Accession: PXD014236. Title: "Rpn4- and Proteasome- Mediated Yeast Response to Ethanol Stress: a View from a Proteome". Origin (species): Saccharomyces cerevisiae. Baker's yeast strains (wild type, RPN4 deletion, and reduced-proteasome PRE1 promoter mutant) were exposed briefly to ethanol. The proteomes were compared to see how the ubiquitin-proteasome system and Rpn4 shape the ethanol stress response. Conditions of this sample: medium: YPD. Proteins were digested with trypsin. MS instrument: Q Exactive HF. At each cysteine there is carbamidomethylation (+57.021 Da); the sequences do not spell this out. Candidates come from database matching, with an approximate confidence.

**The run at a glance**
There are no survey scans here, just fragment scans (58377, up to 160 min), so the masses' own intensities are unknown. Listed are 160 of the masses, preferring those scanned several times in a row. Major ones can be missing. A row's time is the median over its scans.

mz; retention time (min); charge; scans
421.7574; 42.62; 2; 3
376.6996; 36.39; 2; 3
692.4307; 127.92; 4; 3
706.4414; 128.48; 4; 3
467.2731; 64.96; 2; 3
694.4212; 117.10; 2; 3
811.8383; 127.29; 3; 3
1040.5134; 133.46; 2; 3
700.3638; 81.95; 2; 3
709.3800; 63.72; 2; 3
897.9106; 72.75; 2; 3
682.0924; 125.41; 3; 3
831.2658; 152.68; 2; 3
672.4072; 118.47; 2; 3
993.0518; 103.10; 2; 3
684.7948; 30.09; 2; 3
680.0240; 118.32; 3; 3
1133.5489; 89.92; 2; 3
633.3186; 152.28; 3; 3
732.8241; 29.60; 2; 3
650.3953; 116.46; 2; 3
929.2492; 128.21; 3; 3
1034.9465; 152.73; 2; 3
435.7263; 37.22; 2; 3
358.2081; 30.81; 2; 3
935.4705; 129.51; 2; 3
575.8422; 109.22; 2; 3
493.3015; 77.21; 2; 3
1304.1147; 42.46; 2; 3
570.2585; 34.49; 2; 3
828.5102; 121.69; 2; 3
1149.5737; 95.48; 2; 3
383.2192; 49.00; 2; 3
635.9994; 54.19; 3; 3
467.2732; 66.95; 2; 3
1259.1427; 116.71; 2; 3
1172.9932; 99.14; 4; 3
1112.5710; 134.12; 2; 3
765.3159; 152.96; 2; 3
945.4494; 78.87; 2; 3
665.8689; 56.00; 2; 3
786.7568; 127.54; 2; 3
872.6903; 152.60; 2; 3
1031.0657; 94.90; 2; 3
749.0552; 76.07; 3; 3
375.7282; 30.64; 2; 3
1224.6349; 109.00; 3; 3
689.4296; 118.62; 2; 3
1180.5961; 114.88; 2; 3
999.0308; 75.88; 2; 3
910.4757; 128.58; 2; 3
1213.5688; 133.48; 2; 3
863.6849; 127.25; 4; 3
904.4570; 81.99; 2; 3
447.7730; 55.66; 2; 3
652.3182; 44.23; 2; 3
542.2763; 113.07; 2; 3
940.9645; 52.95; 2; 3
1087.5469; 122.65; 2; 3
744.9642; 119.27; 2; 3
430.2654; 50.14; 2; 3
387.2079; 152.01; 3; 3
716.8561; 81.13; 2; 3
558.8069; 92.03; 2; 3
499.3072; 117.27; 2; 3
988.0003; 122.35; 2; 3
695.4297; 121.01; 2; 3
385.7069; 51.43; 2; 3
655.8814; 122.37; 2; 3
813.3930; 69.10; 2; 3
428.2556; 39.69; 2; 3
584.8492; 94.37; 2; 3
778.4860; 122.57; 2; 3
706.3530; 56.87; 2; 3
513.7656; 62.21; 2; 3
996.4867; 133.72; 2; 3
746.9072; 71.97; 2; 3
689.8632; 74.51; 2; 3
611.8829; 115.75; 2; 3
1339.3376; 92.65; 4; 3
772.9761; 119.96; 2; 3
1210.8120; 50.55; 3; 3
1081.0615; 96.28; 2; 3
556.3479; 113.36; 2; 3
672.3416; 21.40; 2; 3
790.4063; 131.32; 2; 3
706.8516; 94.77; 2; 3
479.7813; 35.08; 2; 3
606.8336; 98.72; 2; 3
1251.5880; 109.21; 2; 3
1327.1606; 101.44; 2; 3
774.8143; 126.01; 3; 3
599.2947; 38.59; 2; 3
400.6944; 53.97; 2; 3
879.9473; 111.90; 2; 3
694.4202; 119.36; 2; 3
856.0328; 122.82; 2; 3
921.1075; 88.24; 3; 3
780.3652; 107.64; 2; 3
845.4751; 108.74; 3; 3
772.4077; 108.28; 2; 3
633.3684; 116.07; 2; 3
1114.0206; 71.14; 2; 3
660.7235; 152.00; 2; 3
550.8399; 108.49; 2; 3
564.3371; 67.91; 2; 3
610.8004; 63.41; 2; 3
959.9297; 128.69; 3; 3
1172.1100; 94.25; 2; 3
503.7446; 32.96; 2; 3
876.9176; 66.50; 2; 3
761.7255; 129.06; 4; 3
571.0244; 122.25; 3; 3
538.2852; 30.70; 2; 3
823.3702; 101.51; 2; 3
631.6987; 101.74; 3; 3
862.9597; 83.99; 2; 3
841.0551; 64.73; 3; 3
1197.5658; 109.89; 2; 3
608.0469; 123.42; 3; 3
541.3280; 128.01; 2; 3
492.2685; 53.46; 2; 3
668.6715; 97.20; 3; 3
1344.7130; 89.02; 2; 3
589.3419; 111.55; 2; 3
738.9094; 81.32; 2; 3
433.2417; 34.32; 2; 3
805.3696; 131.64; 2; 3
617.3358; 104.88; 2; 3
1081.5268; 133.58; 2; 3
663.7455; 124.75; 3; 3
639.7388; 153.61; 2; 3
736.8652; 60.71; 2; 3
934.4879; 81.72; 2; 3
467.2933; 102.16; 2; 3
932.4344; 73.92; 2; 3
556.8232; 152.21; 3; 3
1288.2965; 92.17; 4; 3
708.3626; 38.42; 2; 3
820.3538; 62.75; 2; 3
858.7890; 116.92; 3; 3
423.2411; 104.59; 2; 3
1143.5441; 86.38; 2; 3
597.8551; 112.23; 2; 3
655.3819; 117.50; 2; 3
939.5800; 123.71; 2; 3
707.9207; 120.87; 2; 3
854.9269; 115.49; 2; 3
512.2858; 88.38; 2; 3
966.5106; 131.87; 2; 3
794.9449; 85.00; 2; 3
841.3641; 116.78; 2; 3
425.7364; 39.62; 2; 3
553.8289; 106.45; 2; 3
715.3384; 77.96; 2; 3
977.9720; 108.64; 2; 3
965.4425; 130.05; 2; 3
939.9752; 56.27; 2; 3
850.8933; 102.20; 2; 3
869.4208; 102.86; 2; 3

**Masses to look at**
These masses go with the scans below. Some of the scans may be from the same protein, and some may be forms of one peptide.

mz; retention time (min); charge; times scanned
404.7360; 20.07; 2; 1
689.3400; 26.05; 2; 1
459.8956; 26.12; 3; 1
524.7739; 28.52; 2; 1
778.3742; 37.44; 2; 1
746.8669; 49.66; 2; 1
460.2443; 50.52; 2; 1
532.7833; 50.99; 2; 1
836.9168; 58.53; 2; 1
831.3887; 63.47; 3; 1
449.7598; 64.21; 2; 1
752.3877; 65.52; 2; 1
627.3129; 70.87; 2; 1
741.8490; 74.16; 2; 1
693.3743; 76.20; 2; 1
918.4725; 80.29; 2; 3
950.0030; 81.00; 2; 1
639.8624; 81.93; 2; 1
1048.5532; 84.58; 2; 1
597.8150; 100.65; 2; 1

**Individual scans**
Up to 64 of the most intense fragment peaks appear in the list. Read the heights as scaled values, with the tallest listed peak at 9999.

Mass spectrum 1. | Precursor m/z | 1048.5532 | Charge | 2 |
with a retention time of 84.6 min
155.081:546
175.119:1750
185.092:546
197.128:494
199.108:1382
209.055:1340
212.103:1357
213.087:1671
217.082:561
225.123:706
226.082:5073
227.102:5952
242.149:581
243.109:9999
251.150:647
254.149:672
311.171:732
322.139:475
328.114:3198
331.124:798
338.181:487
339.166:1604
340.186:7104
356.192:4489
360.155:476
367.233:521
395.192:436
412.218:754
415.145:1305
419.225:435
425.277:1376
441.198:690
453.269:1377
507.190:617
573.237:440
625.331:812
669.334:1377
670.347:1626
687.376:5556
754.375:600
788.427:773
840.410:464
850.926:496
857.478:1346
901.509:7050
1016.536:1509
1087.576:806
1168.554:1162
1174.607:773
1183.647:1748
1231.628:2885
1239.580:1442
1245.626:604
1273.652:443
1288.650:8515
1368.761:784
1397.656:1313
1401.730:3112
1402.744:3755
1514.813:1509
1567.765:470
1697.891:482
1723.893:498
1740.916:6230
Marked peaks: 175.12 -> y1, 185.09 -> PS internal, 199.11 -> TP internal, 226.08 -> b2-NH3, 227.10 -> PE internal, 242.15 -> QL internal, 243.11 -> b2, 331.12 -> GSAD internal, 338.18 -> b3-H2O, 339.17 -> b3-NH3, 340.19 -> LPE internal, 356.19 -> b3, 412.22 -> PSNL internal, 453.27 -> LPEL internal, 670.35 -> y6-NH3, 687.38 -> y6, 788.43 -> y7, 901.51 -> y8, 1016.54 -> y9, 1087.58 -> y10, 1174.61 -> y11, 1231.63 -> y12, 1288.65 -> y13, 1401.73 -> y14, 1402.74 -> y14 isotope, 1514.81 -> y15, 1723.89 -> y17-NH3, 1740.92 -> y17
Peptide: NQLPELIGGSADLTPSNLTR - secure
Source protein: Transketolase 1 (TKL1, P23254)

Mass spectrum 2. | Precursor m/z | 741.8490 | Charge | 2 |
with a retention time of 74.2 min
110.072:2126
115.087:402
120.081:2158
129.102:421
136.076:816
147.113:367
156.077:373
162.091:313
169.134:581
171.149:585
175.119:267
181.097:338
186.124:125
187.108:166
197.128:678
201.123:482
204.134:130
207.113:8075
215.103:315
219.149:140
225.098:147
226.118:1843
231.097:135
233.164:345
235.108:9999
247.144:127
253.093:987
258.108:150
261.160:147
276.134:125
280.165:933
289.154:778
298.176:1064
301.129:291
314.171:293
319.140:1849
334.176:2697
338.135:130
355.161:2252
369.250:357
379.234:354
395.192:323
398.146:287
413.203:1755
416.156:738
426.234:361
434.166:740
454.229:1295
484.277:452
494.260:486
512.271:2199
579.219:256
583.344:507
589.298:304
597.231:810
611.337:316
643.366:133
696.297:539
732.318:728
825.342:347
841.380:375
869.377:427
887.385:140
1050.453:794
Marked peaks: 110.07 -> imm. H, 120.08 -> imm. F, 136.08 -> imm. Y, 169.13 -> VP-CO internal, 197.13 -> VP internal, 207.11 -> a2, 219.15 -> FV-CO internal, 225.10 -> DH-CO internal, 226.12 -> PQ internal, 235.11 -> b2, 247.14 -> FV internal, 253.09 -> DH internal, 258.11 -> QE internal, 301.13 -> y2-H2O, 319.14 -> y2, 334.18 -> b3, 355.16 -> PQE internal, 416.16 -> y3-H2O, 434.17 -> y3, 454.23 -> VPQE internal, 579.22 -> y4-H2O, 597.23 -> y4, 696.30 -> y5, 732.32 -> PQEVYD internal, 825.34 -> y6, 1050.45 -> y8
Peptide: SFVVPQEVYDHY - secure
Source protein: Transketolase 1 (TKL1, P23254)

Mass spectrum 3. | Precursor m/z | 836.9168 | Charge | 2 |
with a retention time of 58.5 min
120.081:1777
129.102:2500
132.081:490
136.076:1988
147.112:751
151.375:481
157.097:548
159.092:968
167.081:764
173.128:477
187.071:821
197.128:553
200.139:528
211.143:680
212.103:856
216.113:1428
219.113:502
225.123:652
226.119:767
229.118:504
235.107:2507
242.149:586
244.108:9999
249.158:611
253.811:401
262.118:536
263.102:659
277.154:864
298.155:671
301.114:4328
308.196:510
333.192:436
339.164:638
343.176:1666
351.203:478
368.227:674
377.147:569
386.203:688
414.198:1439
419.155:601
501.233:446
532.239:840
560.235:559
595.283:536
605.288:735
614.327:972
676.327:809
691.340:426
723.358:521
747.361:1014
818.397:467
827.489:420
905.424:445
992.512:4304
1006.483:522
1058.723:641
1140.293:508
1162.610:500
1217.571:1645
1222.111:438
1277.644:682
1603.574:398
Marked peaks: 129.10 -> y1-H2O, 147.11 -> y1, 159.09 -> imm. W, 216.11 -> a2, 244.11 -> b2, 343.18 -> b3, 501.23 -> y4-NH3, 605.29 -> y5, 676.33 -> y6, 747.36 -> y7, 818.40 -> y8, 905.42 -> y9, 1006.48 -> y10, 1217.57 -> y12
Peptide: GWVLPNTSAAASQQDK - secure
Source protein: Nuclear GTP-binding protein NUG1 (NUG1, P40010)

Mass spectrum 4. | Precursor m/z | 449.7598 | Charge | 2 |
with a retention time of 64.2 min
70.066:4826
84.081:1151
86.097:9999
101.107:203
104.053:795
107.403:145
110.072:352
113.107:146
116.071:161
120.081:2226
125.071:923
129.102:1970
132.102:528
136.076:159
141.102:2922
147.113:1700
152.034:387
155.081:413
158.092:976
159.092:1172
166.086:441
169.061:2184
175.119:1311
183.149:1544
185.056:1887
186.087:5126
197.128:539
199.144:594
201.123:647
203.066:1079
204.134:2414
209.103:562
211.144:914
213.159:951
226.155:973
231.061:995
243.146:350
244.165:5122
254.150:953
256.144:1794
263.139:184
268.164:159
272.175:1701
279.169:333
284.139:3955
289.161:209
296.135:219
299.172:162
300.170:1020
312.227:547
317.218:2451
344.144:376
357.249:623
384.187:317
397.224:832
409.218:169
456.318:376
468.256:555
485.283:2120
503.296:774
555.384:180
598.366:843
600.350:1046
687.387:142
Marked peaks: 70.07 -> imm. P, 84.08 -> imm. K-NH3, 86.10 -> imm. L/I, 101.11 -> imm. K, 129.10 -> y1-H2O, 147.11 -> y1, 158.09 -> a2, 159.09 -> imm. W, 169.06 -> b2-NH3, 183.15 -> LP-CO internal, 186.09 -> b2, 204.13 -> y2, 211.14 -> LP internal, 256.14 -> PW-CO internal, 272.18 -> WL-CO internal, 284.14 -> PW internal, 299.17 -> b3, 300.17 -> WL internal, 317.22 -> y3, 397.22 -> LPW internal, 485.28 -> y4-H2O, 503.30 -> y4, 600.35 -> y5
Peptide: ANLPWLGK - secure
Source protein: 26S proteasome regulatory subunit RPN2 (RPN2, P32565)

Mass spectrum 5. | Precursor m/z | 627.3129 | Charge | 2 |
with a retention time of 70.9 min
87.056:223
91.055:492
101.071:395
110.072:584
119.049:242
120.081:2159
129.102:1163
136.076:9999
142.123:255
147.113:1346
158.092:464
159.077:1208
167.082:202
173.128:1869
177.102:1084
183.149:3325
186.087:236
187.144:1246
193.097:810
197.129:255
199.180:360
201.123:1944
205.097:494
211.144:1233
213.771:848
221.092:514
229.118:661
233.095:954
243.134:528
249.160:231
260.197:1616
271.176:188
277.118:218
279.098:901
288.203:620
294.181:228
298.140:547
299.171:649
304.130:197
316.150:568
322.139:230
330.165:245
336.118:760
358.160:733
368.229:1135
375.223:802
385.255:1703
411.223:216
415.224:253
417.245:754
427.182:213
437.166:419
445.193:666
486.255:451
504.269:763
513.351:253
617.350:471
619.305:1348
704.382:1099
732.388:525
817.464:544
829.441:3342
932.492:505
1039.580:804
Marked peaks: 129.10 -> y1-H2O, 136.08 -> imm. Y, 147.11 -> y1, 159.08 -> b2, 260.20 -> y2, 298.14 -> DLS-H2O internal, 304.13 -> b3-H2O, 316.15 -> DLS internal, 322.14 -> b3, 330.17 -> SIE internal, 336.12 -> GYD internal, 358.16 -> IED internal, 375.22 -> y3, 437.17 -> b4, 445.19 -> SIED internal, 486.26 -> y4-H2O, 504.27 -> y4, 617.35 -> y5, 704.38 -> y6, 817.46 -> y7, 932.49 -> y8
Peptide: TGYDLSIEDLK - secure
Source protein: Transketolase 1 (TKL1, P23254)

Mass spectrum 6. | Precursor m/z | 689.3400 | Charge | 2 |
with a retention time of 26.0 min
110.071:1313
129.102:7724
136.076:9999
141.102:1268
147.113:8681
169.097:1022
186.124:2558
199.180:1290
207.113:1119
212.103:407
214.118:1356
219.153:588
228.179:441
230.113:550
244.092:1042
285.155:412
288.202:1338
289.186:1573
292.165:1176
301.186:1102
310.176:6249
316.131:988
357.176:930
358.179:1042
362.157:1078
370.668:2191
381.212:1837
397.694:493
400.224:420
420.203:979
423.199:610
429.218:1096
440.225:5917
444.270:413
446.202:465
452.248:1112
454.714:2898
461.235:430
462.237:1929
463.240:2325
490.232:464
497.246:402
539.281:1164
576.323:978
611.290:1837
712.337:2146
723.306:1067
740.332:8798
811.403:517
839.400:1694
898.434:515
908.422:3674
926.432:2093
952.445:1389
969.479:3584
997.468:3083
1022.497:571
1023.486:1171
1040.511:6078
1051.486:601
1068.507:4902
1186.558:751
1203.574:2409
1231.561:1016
Marked peaks: 129.10 -> y1-H2O, 136.08 -> imm. Y, 141.10 -> PA-CO internal, 147.11 -> y1, 169.10 -> PA internal, 212.10 -> SAA-H2O internal, 230.11 -> SAA internal, 244.09 -> NE internal, 292.17 -> y2-H2O, 310.18 -> y2, 362.16 -> b7-NH3²⁺, 370.67 -> b7²⁺, 381.21 -> y3, 420.20 -> b8²⁺, 423.20 -> b4-NH3, 440.23 -> b4, 452.25 -> y4, 454.71 -> b9-H2O²⁺, 490.23 -> b10-H2O²⁺, 497.25 -> b5, 539.28 -> y5, 611.29 -> b6, 712.34 -> a7, 723.31 -> b7-NH3, 740.33 -> b7, 811.40 -> a8, 839.40 -> b8, 898.43 -> a9, 908.42 -> b9-H2O, 926.43 -> b9, 969.48 -> a10, 997.47 -> b10, 1040.51 -> a11, 1051.49 -> b11-NH3, 1068.51 -> b11, 1203.57 -> a12, 1231.56 -> b12
Peptide: RPADGNEVSAAYK - secure
Source protein: Transketolase 1 (TKL1, P23254)

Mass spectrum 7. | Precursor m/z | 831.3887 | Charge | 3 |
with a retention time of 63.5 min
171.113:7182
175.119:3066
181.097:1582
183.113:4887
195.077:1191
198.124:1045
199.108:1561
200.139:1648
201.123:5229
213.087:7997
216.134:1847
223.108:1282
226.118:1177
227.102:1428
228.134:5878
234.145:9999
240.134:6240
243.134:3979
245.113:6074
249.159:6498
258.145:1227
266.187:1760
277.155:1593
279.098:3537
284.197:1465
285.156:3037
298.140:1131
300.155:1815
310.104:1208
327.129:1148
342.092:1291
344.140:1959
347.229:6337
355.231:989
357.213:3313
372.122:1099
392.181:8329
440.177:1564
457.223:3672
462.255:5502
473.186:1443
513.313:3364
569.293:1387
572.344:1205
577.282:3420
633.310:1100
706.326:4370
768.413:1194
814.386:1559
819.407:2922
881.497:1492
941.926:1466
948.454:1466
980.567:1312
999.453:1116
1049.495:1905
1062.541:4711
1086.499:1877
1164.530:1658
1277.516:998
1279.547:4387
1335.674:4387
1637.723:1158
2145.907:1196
Marked peaks: 171.11 -> b2, 216.13 -> y2-H2O, 234.15 -> y2, 266.19 -> b3-H2O, 284.20 -> b3, 285.16 -> GLN internal, 327.13 -> NPD internal, 347.23 -> y3, 462.26 -> y4, 473.19 -> LEDD internal, 577.28 -> y5, 706.33 -> y6, 819.41 -> y7, 941.93 -> y17²⁺, 948.45 -> y8, 999.45 -> y18²⁺, 1049.50 -> y9, 1164.53 -> y10, 1279.55 -> y11, 1637.72 -> y14, 2145.91 -> b20
Peptide: LGLNPDSGTTEKDDTELEDDLSK - secure
Source protein: RNA polymerase II subunit B1 CTD phosphatase RTR1 (RTR1, P40084)

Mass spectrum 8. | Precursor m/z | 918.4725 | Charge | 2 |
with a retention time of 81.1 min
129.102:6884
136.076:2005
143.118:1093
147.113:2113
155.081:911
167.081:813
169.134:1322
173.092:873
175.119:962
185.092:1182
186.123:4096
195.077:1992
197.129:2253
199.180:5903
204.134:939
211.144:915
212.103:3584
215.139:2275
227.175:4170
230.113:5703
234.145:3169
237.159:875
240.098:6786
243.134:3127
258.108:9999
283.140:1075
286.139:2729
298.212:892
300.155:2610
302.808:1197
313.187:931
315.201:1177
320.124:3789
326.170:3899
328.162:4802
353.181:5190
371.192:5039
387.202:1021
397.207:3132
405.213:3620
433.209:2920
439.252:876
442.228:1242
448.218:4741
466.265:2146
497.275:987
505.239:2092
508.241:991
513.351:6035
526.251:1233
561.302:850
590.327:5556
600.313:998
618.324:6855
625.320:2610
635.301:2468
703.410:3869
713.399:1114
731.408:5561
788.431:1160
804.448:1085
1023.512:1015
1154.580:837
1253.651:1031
Marked peaks: 129.10 -> y1-H2O, 136.08 -> imm. Y, 147.11 -> y1, 230.11 -> a2, 234.15 -> y2, 240.10 -> b2-H2O, 258.11 -> b2, 313.19 -> NVV internal, 328.16 -> NNV internal, 353.18 -> b3-H2O, 371.19 -> b3, 397.21 -> y3, 442.23 -> NVVE internal, 466.27 -> b4-H2O, 508.24 -> y4-H2O, 526.25 -> y4, 625.32 -> y5, 1023.51 -> y9
Peptide: QEIIETVANNVVEYSK - secure
Source protein: mRNA-binding protein PUF3 (PUF3, Q07807)

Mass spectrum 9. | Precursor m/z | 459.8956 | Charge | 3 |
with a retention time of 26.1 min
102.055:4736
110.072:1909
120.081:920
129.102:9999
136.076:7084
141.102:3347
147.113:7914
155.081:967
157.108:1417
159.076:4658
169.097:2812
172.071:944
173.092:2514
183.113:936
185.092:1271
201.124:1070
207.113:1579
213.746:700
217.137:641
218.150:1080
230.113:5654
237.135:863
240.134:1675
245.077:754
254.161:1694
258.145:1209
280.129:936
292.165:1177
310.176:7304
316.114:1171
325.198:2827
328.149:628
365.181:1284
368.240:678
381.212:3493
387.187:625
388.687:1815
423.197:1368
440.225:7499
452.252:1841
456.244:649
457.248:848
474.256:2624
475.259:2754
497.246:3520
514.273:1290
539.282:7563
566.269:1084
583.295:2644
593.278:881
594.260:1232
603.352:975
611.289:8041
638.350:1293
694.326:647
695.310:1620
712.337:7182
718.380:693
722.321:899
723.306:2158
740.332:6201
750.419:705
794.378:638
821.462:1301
Same neutral mass as scan 6, at another charge and at about the same time. Recurring here: scan 6's b5, b6, b7, y1, y2, y3, y4 and y5.
Marked peaks: 102.06 -> imm. E, 129.10 -> y1-H2O, 136.08 -> imm. Y, 141.10 -> PA-CO internal, 147.11 -> y1, 159.08 -> SA internal, 169.10 -> PA internal, 172.07 -> GN internal, 230.11 -> SAA internal, 237.14 -> b2-NH3, 240.13 -> VSA-H2O internal, 254.16 -> b2, 258.15 -> VSA internal, 292.17 -> y2-H2O, 310.18 -> y2, 325.20 -> b3, 381.21 -> y3, 387.19 -> EVSA internal, 423.20 -> b4-NH3, 440.23 -> b4, 452.25 -> y4, 497.25 -> b5, 539.28 -> y5, 583.30 -> a6, 593.28 -> b6-H2O, 594.26 -> b6-NH3, 611.29 -> b6, 638.35 -> y6, 712.34 -> a7, 722.32 -> b7-H2O, 723.31 -> b7-NH3, 740.33 -> b7
Peptide: RPADGNEVSAAYK - secure
Source protein: Transketolase 1 (TKL1, P23254)

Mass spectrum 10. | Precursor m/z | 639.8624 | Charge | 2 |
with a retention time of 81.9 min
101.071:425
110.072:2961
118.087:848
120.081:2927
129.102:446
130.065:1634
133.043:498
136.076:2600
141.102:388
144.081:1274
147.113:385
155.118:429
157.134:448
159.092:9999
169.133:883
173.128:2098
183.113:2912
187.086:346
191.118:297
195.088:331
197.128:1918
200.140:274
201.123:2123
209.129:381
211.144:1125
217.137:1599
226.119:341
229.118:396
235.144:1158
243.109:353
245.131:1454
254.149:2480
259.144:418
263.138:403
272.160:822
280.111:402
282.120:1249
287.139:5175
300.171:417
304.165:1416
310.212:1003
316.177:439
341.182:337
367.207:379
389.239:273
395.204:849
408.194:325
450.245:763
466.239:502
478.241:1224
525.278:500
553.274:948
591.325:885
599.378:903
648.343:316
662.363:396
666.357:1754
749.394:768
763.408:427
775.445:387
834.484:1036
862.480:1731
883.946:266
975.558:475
Marked peaks: 110.07 -> imm. H, 118.09 -> y1, 159.09 -> imm. W, 169.13 -> PV-CO internal, 173.13 -> a2, 183.11 -> b2-H2O, 195.09 -> GH internal, 197.13 -> PV internal, 201.12 -> b2, 254.15 -> b3-H2O, 272.16 -> b3, 282.12 -> SGH internal, 300.17 -> IW internal, 304.17 -> y2, 310.21 -> PVI internal, 395.20 -> LSGH internal, 648.34 -> b7-H2O, 666.36 -> b7, 763.41 -> b8, 834.48 -> a9, 862.48 -> b9, 975.56 -> b10
Peptide: LSALSGHPVIWV - secure
Source protein: Transketolase 1 (TKL1, P23254)

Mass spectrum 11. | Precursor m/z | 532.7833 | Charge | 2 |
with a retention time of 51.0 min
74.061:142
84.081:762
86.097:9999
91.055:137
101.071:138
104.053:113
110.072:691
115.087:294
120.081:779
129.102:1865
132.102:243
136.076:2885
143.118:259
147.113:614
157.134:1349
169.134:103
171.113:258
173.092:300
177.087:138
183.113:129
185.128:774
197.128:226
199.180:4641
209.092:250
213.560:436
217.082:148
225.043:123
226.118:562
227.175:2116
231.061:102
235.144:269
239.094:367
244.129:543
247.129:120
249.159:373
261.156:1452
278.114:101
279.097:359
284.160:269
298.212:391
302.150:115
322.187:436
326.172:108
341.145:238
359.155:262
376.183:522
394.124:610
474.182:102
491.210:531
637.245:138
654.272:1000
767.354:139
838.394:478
Marked peaks: 84.08 -> imm. K-NH3, 86.10 -> imm. L/I, 129.10 -> y1-H2O, 136.08 -> imm. Y, 147.11 -> y1, 157.13 -> IA-CO internal, 185.13 -> IA internal, 199.18 -> a2, 227.18 -> b2, 231.06 -> DD internal, 244.13 -> y2-NH3, 261.16 -> y2, 279.10 -> YD internal, 298.21 -> b3, 359.16 -> y3-NH3, 376.18 -> y3, 394.12 -> YDD internal, 474.18 -> y4-NH3, 491.21 -> y4, 637.25 -> y5-NH3, 654.27 -> y5, 767.35 -> y6, 838.39 -> y7
Peptide: LIAIYDDNK - secure
Source protein: Transketolase 1 (TKL1, P23254)

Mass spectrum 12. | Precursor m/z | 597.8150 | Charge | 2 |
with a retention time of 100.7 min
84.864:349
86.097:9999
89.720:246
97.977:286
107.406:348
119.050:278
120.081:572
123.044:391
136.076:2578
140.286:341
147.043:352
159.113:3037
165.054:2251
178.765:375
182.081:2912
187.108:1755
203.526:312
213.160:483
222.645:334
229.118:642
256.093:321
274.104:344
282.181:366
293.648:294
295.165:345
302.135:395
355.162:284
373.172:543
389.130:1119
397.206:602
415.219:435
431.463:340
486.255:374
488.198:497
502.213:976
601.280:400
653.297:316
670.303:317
Marked peaks: 86.10 -> imm. L/I, 136.08 -> imm. Y, 159.11 -> a2, 182.08 -> y1, 187.11 -> b2, 213.16 -> VI internal, 229.12 -> ID internal, 256.09 -> DAS-H2O internal, 274.10 -> DAS internal, 282.18 -> b3-H2O, 295.17 -> y2, 302.14 -> SDV internal, 373.17 -> ASDV internal, 389.13 -> DASD internal, 397.21 -> b4-H2O, 415.22 -> b4, 486.26 -> b5, 670.30 -> b7-H2O
Peptide: SVIDASDVILY - secure
Source protein: Nuclear GTP-binding protein NUG1 (NUG1, P40010)

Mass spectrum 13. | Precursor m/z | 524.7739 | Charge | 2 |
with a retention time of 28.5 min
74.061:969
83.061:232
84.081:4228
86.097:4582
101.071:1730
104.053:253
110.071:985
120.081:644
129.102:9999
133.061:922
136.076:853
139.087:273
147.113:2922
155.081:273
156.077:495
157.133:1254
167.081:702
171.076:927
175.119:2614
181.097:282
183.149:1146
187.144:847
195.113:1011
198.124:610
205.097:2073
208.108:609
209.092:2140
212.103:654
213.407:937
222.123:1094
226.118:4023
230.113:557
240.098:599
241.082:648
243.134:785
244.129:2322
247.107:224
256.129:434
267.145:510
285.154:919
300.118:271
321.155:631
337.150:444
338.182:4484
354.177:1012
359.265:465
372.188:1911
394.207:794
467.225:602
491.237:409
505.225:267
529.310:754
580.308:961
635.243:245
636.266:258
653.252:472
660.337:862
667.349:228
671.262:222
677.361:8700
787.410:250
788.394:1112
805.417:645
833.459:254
Marked peaks: 84.08 -> imm. K-NH3, 86.10 -> imm. L/I, 101.07 -> imm. Q, 136.08 -> imm. Y, 175.12 -> y1, 226.12 -> b2-H2O, 243.13 -> LE internal, 244.13 -> b2, 321.16 -> y2-NH3, 338.18 -> y2, 354.18 -> b3-H2O, 372.19 -> b3, 394.21 -> y6-H2O²⁺, 467.23 -> y3, 580.31 -> y4, 660.34 -> y5-NH3, 677.36 -> y5, 787.41 -> y6-H2O, 788.39 -> y6-NH3, 805.42 -> y6
Peptide: DKQPLEYR - secure
Source protein: Transketolase 1 (TKL1, P23254)

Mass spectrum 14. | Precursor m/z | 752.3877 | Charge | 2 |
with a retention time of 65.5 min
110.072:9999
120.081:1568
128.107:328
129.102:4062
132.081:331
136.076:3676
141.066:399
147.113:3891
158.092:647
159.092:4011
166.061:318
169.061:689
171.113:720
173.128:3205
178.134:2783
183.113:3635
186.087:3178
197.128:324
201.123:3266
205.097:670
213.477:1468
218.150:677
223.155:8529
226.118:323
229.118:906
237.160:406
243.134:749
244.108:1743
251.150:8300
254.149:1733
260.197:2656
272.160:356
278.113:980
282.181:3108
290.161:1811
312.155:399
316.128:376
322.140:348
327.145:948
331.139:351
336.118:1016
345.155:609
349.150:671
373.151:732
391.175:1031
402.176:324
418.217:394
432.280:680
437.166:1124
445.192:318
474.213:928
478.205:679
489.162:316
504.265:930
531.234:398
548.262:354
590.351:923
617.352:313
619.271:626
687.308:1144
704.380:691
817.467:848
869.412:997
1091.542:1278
Compared with scan 5, the neutral mass is about 250.15 Da heavier. Shared peaks include that scan's y1, y2, y4, y5, y6 and y7. Moved by the same mass: that scan's b4 to 687.31 (b6 here).
Marked peaks: 110.07 -> imm. H, 129.10 -> y1-H2O, 136.08 -> imm. Y, 147.11 -> y1, 173.13 -> LS-CO internal, 183.11 -> LS-H2O internal, 201.12 -> LS internal, 223.16 -> a2, 229.12 -> DL internal, 243.13 -> IE internal, 251.15 -> b2, 254.15 -> LTG-H2O internal, 260.20 -> y2, 272.16 -> LTG internal, 322.14 -> TGY internal, 336.12 -> GYD internal, 437.17 -> TGYD internal, 445.19 -> SIED internal, 504.27 -> y4, 617.35 -> y5, 687.31 -> b6, 704.38 -> y6, 817.47 -> y7, 869.41 -> b8-H2O
Peptide: HLTGYDLSIEDLK - secure
Source protein: Transketolase 1 (TKL1, P23254)

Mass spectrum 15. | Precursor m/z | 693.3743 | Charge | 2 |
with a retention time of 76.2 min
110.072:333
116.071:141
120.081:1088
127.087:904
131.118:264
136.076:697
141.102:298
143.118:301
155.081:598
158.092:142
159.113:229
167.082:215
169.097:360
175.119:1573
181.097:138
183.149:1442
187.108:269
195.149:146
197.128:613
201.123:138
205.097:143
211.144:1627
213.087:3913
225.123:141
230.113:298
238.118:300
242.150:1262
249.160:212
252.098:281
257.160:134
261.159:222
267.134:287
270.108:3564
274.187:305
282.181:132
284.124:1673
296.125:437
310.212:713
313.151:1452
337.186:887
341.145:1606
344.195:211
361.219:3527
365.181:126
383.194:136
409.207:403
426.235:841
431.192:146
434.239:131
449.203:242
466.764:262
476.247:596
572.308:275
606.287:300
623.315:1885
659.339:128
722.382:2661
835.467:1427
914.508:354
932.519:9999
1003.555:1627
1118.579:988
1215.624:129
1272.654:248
Marked peaks: 120.08 -> imm. F, 127.09 -> GP-CO internal, 141.10 -> AP-CO internal, 143.12 -> a2, 155.08 -> GP internal, 158.09 -> y1-NH3, 159.11 -> SV-CO internal, 169.10 -> AP internal, 175.12 -> y1, 183.15 -> PI-CO internal, 187.11 -> SV internal, 211.14 -> PI internal, 213.09 -> PD internal, 257.16 -> y2-NH3, 270.11 -> GPD internal, 274.19 -> y2, 282.18 -> API internal, 284.12 -> PDA internal, 310.21 -> PIV internal, 341.15 -> GPDA internal, 344.20 -> y3-NH3, 361.22 -> y3, 365.18 -> b4-H2O, 383.19 -> b4, 449.20 -> VFDS internal, 466.76 -> y8²⁺, 476.25 -> y4, 572.31 -> PIVFD internal, 606.29 -> y5-NH3, 623.32 -> y5, 659.34 -> PIVFDS internal, 722.38 -> y6, 835.47 -> y7, 914.51 -> y8-H2O, 932.52 -> y8, 1003.56 -> y9, 1118.58 -> y10, 1215.62 -> y11, 1272.65 -> y12
Peptide: IGPDAPIVFDSVR - secure
Source protein: Hydroxymethylglutaryl-CoA synthase (ERG13, P54839)

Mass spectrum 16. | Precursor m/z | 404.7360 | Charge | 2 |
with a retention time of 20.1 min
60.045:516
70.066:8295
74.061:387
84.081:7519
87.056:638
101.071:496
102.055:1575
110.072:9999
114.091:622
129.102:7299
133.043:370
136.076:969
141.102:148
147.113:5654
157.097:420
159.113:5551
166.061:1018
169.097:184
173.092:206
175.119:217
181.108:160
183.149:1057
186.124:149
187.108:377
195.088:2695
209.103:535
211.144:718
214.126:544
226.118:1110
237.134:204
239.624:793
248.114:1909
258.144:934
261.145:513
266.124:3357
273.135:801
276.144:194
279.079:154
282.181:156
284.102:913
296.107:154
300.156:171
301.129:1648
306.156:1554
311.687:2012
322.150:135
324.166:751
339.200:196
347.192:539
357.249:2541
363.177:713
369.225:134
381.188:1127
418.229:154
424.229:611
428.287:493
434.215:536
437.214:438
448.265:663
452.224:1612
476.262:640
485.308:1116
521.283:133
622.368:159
Marked peaks: 60.05 -> a1, 70.07 -> imm. P, 84.08 -> imm. K-NH3, 110.07 -> imm. H, 129.10 -> y1-H2O, 147.11 -> y1, 159.11 -> a2, 169.10 -> b2-H2O, 183.15 -> PL-CO internal, 187.11 -> b2, 195.09 -> HG internal, 211.14 -> PL internal, 226.12 -> GAP internal, 237.13 -> VH internal, 266.12 -> HGA internal, 282.18 -> APL internal, 306.16 -> b3-H2O, 311.69 -> y6²⁺, 324.17 -> b3, 339.20 -> GAPL internal, 357.25 -> y3, 363.18 -> b4-H2O, 381.19 -> b4, 424.23 -> a5, 428.29 -> y4, 434.22 -> b5-H2O, 452.22 -> b5, 485.31 -> y5, 622.37 -> y6
Peptide: SVHGAPLK - secure
Source protein: Transketolase 1 (TKL1, P23254)

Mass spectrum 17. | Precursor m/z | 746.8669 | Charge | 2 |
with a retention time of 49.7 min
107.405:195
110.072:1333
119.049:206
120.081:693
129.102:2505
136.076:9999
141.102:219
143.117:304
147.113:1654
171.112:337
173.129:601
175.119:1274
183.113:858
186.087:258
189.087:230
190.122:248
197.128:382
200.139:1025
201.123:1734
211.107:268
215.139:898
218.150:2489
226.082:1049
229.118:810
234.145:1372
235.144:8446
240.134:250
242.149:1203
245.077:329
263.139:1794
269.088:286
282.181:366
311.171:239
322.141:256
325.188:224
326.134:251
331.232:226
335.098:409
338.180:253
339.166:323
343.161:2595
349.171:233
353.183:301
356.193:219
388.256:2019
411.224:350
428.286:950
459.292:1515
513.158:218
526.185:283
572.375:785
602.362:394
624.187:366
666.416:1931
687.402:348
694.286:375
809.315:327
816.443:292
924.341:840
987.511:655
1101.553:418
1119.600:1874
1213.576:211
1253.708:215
Marked peaks: 129.10 -> y1-H2O, 136.08 -> imm. Y, 143.12 -> GI-CO internal, 147.11 -> y1, 171.11 -> GI internal, 200.14 -> y2-H2O, 201.12 -> y2-NH3, 211.11 -> VE-H2O internal, 218.15 -> y2, 229.12 -> VE internal, 235.14 -> a2, 242.15 -> LAG internal, 245.08 -> ED internal, 263.14 -> b2, 331.23 -> y3, 343.16 -> VEN internal, 388.26 -> y4, 459.29 -> y5, 572.38 -> y6, 687.40 -> y7, 816.44 -> y8, 987.51 -> y10, 1101.55 -> y11, 1213.58 -> y12-NH3
Peptide: YVENGNEDLAGIAK - secure
Source protein: Transketolase 1 (TKL1, P23254)

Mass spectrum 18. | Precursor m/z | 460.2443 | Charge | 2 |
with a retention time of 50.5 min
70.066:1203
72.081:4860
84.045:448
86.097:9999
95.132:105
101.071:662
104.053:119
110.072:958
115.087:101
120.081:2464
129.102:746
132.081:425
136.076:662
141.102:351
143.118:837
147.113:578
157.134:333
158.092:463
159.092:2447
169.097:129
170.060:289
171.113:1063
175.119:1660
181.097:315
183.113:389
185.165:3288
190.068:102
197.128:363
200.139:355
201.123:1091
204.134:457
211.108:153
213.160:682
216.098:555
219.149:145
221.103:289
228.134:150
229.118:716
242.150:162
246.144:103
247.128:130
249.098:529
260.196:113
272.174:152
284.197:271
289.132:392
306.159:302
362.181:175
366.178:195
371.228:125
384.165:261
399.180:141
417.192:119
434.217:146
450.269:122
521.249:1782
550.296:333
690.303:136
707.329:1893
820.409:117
Marked peaks: 72.08 -> imm. V, 84.05 -> imm. Q-NH3, 86.10 -> imm. L/I, 101.07 -> imm. Q, 104.05 -> imm. M, 158.09 -> y1-NH3, 159.09 -> imm. W, 175.12 -> y1, 185.17 -> a2, 213.16 -> b2, 216.10 -> SQ internal, 289.13 -> y2-NH3, 306.16 -> y2, 417.19 -> y3-NH3, 434.22 -> y3, 521.25 -> y4, 690.30 -> y5-NH3, 707.33 -> y5, 820.41 -> y6
Peptide: VLWSQMR - secure
Source protein: Transketolase 1 (TKL1, P23254)

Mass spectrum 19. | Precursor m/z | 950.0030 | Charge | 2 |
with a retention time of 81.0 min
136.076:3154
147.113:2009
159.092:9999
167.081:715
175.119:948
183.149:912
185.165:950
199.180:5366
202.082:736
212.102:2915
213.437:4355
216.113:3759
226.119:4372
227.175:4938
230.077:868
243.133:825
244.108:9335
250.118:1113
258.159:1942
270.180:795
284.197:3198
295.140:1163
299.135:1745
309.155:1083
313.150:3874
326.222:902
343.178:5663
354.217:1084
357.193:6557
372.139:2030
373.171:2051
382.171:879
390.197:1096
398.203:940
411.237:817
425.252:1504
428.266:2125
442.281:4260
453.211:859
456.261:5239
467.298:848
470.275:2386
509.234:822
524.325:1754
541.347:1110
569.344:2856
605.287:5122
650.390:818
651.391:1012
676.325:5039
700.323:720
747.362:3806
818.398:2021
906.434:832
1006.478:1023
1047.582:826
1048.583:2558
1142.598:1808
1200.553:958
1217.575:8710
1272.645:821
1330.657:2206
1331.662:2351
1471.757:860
Relative to scan 3, the neutral mass is about 226.17 Da heavier. Recurring here: that scan's y1, y5, y6, y7, y8, y10 and y12. Moved by the same mass: that scan's b2 to 470.28 (b4 here), b3 to 569.34 (b5 here).
Marked peaks: 147.11 -> y1, 159.09 -> imm. W, 199.18 -> a2, 227.18 -> b2, 284.20 -> b3, 295.14 -> PNT-H2O internal, 313.15 -> PNT internal, 343.18 -> GWV internal, 357.19 -> LGW internal, 373.17 -> y3-NH3, 390.20 -> y3, 442.28 -> a4, 456.26 -> LGWV internal, 470.28 -> b4, 541.35 -> a5, 569.34 -> b5, 605.29 -> y5, 676.33 -> y6, 747.36 -> y7, 818.40 -> y8, 1006.48 -> y10, 1200.55 -> y12-NH3, 1217.58 -> y12, 1330.66 -> y13, 1331.66 -> y13 isotope
Peptide: ILGWVLPNTSAAASQQDK - secure
Source protein: Nuclear GTP-binding protein NUG1 (NUG1, P40010)

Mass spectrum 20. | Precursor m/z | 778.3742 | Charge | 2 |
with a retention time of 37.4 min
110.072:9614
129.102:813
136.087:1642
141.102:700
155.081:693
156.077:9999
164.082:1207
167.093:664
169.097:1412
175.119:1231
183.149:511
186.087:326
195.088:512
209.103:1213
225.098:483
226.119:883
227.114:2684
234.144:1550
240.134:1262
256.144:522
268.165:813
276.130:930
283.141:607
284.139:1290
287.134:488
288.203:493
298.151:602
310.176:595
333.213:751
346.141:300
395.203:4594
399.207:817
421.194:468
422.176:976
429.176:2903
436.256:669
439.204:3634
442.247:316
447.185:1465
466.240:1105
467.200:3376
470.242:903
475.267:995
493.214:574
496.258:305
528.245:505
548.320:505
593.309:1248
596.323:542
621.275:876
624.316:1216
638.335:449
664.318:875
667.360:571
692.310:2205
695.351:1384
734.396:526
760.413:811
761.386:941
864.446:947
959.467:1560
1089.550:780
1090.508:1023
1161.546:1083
Marked peaks: 110.07 -> imm. H, 141.10 -> AP-CO internal, 155.08 -> PG internal, 156.08 -> y1, 167.09 -> GH-CO internal, 169.10 -> AP internal, 186.09 -> b2, 195.09 -> GH internal, 209.10 -> y2-H2O, 226.12 -> PGA internal, 227.11 -> y2, 240.13 -> APA internal, 268.17 -> PLG internal, 298.15 -> y3, 395.20 -> y4, 399.21 -> PLGM internal, 436.26 -> PGAPL internal, 439.20 -> a5, 466.24 -> y5, 467.20 -> b5, 470.24 -> PLGMA internal, 621.28 -> b7, 664.32 -> a8, 692.31 -> b8, 864.45 -> y9, 959.47 -> b11, 1089.55 -> y12, 1090.51 -> b12, 1161.55 -> b13
Peptide: ANSGHPGAPLGMAPAAH - secure
Source protein: Transketolase 1 (TKL1, P23254)

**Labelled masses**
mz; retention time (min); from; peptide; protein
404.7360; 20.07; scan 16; SVHGAPLK; TKL1
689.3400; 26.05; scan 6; RPADGNEVSAAYK; TKL1
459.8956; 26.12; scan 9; RPADGNEVSAAYK; TKL1
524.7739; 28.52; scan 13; DKQPLEYR; TKL1
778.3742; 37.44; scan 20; ANSGHPGAPLGMAPAAH; TKL1
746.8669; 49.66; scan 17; YVENGNEDLAGIAK; TKL1
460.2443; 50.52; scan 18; VLWSQMR; TKL1
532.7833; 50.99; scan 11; LIAIYDDNK; TKL1
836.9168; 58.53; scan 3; GWVLPNTSAAASQQDK; NUG1
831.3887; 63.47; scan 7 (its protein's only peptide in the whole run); LGLNPDSGTTEKDDTELEDDLSK; RTR1 (rests on one peptide)
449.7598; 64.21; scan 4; ANLPWLGK; RPN2
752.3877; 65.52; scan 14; HLTGYDLSIEDLK; TKL1
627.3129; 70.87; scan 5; TGYDLSIEDLK; TKL1
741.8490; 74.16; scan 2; SFVVPQEVYDHY; TKL1
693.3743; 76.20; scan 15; IGPDAPIVFDSVR; ERG13
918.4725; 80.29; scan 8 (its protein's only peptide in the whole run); QEIIETVANNVVEYSK; PUF3 (rests on one peptide)
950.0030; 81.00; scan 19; ILGWVLPNTSAAASQQDK; NUG1
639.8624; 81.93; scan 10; LSALSGHPVIWV; TKL1
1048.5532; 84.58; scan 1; NQLPELIGGSADLTPSNLTR; TKL1
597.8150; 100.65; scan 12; SVIDASDVILY; NUG1

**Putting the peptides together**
- Scans 1, 2, 5, 6, 9, 10, 11, 13, 14, 16, 17, 18 and 20: 12 peptides of Transketolase 1 (TKL1, P23254). These scans cover residues 26-49, 79-91, 180-188, 216-229, 261-268, 286-297, 371-390, 455-466, 500-512 and 595-602 of its 680 residues.
- Scans 3, 12 and 19: 3 peptides of Nuclear GTP-binding protein NUG1 (NUG1, P40010). These scans cover residues 171-181 and 449-466 of its 520 residues.